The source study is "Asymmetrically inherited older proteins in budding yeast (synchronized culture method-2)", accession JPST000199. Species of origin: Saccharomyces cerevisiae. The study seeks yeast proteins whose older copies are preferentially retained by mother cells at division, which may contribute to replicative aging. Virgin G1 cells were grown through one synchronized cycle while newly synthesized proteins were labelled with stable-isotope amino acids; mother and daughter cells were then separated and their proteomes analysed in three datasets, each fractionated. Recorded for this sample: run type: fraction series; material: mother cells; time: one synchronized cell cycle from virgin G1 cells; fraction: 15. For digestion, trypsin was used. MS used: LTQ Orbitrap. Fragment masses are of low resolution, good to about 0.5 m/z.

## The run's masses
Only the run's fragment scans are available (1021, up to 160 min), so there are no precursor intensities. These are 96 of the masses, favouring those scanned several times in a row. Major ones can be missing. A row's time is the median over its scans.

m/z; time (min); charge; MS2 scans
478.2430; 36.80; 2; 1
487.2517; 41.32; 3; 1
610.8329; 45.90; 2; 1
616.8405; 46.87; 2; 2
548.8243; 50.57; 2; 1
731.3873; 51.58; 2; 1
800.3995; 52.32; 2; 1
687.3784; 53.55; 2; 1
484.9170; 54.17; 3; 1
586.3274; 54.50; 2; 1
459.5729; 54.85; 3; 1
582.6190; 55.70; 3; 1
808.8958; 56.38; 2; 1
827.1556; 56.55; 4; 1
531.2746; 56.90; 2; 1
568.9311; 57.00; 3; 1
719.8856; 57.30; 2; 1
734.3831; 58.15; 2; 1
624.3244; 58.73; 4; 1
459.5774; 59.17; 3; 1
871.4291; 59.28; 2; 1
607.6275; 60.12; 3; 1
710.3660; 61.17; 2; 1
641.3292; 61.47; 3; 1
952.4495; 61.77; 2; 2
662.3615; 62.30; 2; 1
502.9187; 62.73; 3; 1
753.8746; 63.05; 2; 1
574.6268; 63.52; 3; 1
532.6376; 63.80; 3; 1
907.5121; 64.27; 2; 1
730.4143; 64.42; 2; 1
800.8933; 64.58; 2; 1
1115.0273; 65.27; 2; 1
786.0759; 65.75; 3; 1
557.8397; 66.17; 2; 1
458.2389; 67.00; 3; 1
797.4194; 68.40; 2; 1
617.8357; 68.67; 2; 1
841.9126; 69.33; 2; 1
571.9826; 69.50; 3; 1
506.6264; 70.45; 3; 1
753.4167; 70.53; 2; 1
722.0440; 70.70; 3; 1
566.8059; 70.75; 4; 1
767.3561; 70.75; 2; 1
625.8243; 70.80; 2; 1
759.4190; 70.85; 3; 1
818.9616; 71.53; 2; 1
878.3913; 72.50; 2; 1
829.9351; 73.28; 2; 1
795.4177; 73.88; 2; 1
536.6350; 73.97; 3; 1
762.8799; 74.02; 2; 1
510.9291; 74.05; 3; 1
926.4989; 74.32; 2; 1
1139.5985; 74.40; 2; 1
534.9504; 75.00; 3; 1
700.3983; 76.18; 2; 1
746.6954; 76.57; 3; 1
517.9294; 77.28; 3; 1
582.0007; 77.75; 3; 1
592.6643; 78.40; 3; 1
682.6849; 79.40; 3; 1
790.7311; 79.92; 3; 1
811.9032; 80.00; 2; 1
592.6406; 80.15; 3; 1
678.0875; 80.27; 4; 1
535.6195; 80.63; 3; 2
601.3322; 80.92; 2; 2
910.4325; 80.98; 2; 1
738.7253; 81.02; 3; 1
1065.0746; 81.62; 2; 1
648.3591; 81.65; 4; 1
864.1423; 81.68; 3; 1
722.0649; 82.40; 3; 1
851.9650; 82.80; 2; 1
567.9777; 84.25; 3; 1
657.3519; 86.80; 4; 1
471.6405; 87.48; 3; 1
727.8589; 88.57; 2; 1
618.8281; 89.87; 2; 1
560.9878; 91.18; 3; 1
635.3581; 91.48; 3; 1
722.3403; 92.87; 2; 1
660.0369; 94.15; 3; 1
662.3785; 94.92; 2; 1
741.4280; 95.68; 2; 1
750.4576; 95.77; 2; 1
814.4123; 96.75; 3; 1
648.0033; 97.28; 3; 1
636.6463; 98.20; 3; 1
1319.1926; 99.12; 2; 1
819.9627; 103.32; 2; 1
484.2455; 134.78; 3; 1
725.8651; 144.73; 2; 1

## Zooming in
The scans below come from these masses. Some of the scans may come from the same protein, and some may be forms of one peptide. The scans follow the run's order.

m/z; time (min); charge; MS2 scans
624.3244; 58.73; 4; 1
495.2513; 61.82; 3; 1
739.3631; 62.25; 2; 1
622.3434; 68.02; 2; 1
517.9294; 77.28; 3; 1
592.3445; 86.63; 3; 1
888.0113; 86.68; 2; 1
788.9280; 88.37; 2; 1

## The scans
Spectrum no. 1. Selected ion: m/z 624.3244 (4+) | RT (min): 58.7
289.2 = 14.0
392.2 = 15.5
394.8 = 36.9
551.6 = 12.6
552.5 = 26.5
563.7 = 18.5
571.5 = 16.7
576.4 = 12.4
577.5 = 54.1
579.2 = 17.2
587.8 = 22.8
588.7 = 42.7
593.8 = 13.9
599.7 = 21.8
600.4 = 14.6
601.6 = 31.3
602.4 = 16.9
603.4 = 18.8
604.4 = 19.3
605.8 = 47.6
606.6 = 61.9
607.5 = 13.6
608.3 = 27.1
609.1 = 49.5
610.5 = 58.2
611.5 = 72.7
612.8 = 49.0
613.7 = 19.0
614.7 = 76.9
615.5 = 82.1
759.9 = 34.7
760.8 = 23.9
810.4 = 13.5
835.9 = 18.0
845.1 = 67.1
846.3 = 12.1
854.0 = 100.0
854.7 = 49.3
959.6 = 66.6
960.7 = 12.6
Fragment matches: b(17)^2+ at 854.0, b(19)^2+ at 959.6, y(5) at 577.5, y(7)^2+ at 394.8, b(15)^2+ at 759.9, y(11)^2+ at 587.8, y(5)^2+ at 289.2, b(16)^2+ at 810.4
Likeliest peptide: NAVHNATTATSDHVVTSPNPLSVR(+6)
Confidence: fair, 80%
Alternatives: n/a
From: Protein CAF130 (CAF130, P53280), if the peptide is right

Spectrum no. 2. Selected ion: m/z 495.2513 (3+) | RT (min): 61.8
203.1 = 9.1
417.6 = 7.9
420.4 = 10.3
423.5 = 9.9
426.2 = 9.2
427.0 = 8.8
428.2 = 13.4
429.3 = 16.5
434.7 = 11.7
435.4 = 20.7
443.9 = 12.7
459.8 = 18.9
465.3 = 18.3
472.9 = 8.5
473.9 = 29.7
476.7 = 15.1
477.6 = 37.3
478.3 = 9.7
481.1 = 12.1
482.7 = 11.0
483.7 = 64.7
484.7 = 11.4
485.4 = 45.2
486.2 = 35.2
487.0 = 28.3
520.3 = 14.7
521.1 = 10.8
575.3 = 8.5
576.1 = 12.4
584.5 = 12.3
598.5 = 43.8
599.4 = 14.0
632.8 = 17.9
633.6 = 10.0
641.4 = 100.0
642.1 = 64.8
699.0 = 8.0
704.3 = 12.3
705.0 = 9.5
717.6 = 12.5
Fragment matches: y(10)^2+ at 641.4, y(8)^2+ at 520.3, b(4)-17 or y(10)^3+ at 428.2, y(5) at 717.6, y(9)^2+ at 584.5, b(2) at 203.1, y(11)^2+ at 699.0
Likeliest peptide: SDNQNHALIFYR(+6)
Confidence: tentative, 45%
Alternatives: n/a
From: 1,3-beta-glucan synthase component FKS1 (FKS1, P38631) (or a close relative), if the peptide is right

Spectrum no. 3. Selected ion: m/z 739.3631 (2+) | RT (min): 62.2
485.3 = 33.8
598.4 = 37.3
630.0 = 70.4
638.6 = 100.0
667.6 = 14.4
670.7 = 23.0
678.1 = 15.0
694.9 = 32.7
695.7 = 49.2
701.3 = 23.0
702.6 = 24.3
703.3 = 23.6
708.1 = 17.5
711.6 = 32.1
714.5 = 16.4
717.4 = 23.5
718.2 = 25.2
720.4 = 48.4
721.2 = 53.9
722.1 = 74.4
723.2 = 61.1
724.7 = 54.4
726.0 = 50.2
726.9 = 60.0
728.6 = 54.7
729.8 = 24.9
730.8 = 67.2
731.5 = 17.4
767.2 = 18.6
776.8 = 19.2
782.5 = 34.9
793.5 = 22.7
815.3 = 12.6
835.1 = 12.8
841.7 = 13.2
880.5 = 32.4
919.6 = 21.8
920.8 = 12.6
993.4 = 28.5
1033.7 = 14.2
Fragment matches: y(10)^2+ at 638.6, parent-18^2+ at 730.8, y(4) at 598.4, y(6) at 782.5, y(3) at 485.3, b(8) at 880.5, b(9) at 993.4, y(7) at 919.6, b(7) at 767.2, y(8) at 1033.7, y(7) 13C at 920.8
Likeliest peptide: SDNQNHALIFYR
Confidence: firm, 99%
Alternatives: n/a
From: 1,3-beta-glucan synthase component FKS1 (FKS1, P38631) (or a close relative)

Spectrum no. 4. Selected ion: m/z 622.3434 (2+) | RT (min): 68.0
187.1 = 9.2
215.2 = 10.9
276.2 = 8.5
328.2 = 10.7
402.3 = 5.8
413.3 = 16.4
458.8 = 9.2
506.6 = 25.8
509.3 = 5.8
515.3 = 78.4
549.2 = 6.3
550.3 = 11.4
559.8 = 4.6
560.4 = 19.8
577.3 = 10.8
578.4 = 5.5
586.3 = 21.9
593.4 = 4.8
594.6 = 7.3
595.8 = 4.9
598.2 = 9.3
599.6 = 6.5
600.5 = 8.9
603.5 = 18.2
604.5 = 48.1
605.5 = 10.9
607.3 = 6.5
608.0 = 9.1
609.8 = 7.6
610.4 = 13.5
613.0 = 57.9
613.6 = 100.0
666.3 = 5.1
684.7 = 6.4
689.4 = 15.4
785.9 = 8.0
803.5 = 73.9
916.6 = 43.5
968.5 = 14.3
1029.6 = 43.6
Fragment matches: parent-18^2+ at 613.6, y(8)^2+ at 515.3, y(6) at 803.5, y(8) at 1029.6, y(7) at 916.6, y(8)-18^2+ at 506.6, y(4) at 560.4, y(3) at 413.3, y(5) at 689.4, b(8) at 968.5, b(2) at 215.2, b(3) at 328.2, a(2) at 187.1, y(7)^2+ at 458.8, y(2) at 276.2, y(6)^2+ at 402.3, b(6)-18 at 666.3
Likeliest peptide: TILLNEFHTR
Confidence: firm, 99%
Alternatives: n/a
From: Nucleolar pre-ribosomal-associated protein 1 (URB1, P34241)

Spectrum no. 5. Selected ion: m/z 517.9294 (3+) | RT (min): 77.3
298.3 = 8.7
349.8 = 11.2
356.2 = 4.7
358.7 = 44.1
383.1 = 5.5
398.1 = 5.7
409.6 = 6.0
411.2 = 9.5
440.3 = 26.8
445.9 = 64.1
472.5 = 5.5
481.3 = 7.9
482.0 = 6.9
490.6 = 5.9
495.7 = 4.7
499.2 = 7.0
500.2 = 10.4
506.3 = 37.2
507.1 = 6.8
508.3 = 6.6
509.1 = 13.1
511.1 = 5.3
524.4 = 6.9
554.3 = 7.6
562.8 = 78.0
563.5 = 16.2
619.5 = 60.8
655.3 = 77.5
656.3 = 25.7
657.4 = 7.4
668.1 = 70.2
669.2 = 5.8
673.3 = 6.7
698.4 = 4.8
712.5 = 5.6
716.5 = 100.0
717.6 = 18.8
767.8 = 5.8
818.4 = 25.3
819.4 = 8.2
Fragment matches: y(6) at 716.5, y(9)^2+ at 562.8, b(5)-18 at 655.3, y(10)^2+ or y(5) at 619.5, y(6)^2+ at 358.7, y(7)^2+ at 440.3, b(6)-18 at 818.4, y(6) 13C at 717.6, y(6)-18^2+ at 349.8, b(3)-17 at 411.2, b(6)-18 13C at 819.4, b(5) at 673.3, y(11)^2+ at 712.5, y(6)-18 at 698.4
Likeliest peptide: QWINMYPELSHK(+6)
Confidence: firm, 99%
Alternatives: n/a
From: Uroporphyrinogen decarboxylase (HEM12, P32347)

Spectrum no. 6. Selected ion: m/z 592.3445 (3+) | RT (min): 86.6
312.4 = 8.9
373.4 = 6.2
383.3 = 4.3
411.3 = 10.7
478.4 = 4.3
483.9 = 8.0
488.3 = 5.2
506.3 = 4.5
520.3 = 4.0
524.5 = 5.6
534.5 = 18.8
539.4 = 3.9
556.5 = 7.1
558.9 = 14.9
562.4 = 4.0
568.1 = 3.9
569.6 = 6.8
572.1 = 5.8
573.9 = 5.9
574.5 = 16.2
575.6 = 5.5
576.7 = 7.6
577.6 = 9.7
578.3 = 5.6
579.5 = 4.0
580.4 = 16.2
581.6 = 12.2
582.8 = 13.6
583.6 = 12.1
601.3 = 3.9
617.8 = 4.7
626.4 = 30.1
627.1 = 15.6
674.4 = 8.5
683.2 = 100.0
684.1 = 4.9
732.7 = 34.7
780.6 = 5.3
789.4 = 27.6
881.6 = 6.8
Fragment matches: y(12)^2+ at 683.2, y(13)^2+ at 732.7, y(11)^2+ at 626.4, y(14)^2+ at 789.4, y(9)^2+ at 534.5, y(15)^3+ at 558.9, b(4) at 411.3, b(6)-18 at 577.6, b(3) at 312.4, y(8)^2+ at 483.9, y(3) at 373.4, b(5) at 524.5, y(4) at 488.3
Likeliest peptide: TPLVLAITNNHIDVVR
Confidence: firm, 99%
Alternatives: n/a
From: Phosphate system positive regulatory protein PHO81 (PHO81, P17442)

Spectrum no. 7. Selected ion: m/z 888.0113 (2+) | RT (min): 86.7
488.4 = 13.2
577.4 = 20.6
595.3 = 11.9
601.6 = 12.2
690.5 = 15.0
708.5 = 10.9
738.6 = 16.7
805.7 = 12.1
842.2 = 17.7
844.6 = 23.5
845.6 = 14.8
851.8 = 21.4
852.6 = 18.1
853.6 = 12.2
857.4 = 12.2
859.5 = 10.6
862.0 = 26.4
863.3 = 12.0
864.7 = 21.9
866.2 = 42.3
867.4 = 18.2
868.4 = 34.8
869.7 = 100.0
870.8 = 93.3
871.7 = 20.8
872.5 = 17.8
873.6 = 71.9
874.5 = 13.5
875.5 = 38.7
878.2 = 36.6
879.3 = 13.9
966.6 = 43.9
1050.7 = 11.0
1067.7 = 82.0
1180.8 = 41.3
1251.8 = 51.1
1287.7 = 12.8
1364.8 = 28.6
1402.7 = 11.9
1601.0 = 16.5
Fragment matches: y(9) at 1067.7, y(11) at 1251.8, y(8) at 966.6, y(10) at 1180.8, y(12) at 1364.8, b(6)-18 at 577.4, y(7) at 852.6, y(6) at 738.6, b(15) at 1601.0, b(7)-18 at 690.5, y(4) at 488.4, b(12) at 1287.7, y(7) 13C at 853.6, y(5) at 601.6, y(9)-17 at 1050.7, b(7) at 708.5
Likeliest peptide: TPLVLAITNNHIDVVR
Confidence: firm, 99%
Alternatives: n/a
From: Phosphate system positive regulatory protein PHO81 (PHO81, P17442)

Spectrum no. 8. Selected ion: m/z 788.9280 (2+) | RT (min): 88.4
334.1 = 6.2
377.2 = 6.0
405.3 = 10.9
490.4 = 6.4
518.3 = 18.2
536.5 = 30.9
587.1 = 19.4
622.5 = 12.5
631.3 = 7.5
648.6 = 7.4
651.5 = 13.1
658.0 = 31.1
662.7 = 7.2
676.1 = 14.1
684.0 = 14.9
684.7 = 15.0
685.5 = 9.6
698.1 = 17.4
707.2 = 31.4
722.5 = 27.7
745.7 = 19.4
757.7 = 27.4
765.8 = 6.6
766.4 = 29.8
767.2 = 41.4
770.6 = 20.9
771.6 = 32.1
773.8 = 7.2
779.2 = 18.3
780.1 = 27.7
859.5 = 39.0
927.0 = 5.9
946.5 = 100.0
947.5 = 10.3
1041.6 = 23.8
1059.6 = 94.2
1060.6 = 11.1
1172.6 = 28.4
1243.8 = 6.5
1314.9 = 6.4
Fragment matches: y(8) at 946.5, y(9) at 1059.6, y(7) at 859.5, y(12)^2+ at 658.0, y(4) at 536.5, y(10) at 1172.6, parent-18^2+ at 780.1, y(6) at 722.5, b(10) at 1041.6, y(10)^2+ at 587.1, b(5) at 518.3, y(5) at 651.5, y(11)^2+ at 622.5, y(9) 13C at 1060.6, b(4) at 405.3, y(8) 13C at 947.5, b(6) at 631.3, y(11) at 1243.8, y(12) at 1314.9, a(5) at 490.4, b(3) at 334.1, a(4) at 377.2
Likeliest peptide: YVAAIISHADTLFR
Confidence: firm, 99%
Alternatives: n/a
From: Serine/threonine-protein phosphatase T (PPT1, P53043)

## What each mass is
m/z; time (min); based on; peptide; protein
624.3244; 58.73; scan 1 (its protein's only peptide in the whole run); NAVHNATTATSDHVVTSPNPLSVR(+6) (uncertain); CAF130, if the peptide is right (rests on one peptide)
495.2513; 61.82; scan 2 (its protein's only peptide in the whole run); SDNQNHALIFYR(+6) (only a guess); FKS1 (or a close relative), if the peptide is right (rests on one peptide)
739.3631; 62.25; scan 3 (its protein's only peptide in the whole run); SDNQNHALIFYR; FKS1 (or a close relative) (rests on one peptide)
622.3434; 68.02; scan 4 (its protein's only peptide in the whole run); TILLNEFHTR; URB1 (rests on one peptide)
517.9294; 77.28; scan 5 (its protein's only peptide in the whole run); QWINMYPELSHK(+6); HEM12 (rests on one peptide)
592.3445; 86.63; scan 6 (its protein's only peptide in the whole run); TPLVLAITNNHIDVVR; PHO81 (rests on one peptide)
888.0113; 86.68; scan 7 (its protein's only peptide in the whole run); TPLVLAITNNHIDVVR; PHO81 (rests on one peptide)
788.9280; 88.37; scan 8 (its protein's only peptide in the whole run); YVAAIISHADTLFR; PPT1 (rests on one peptide)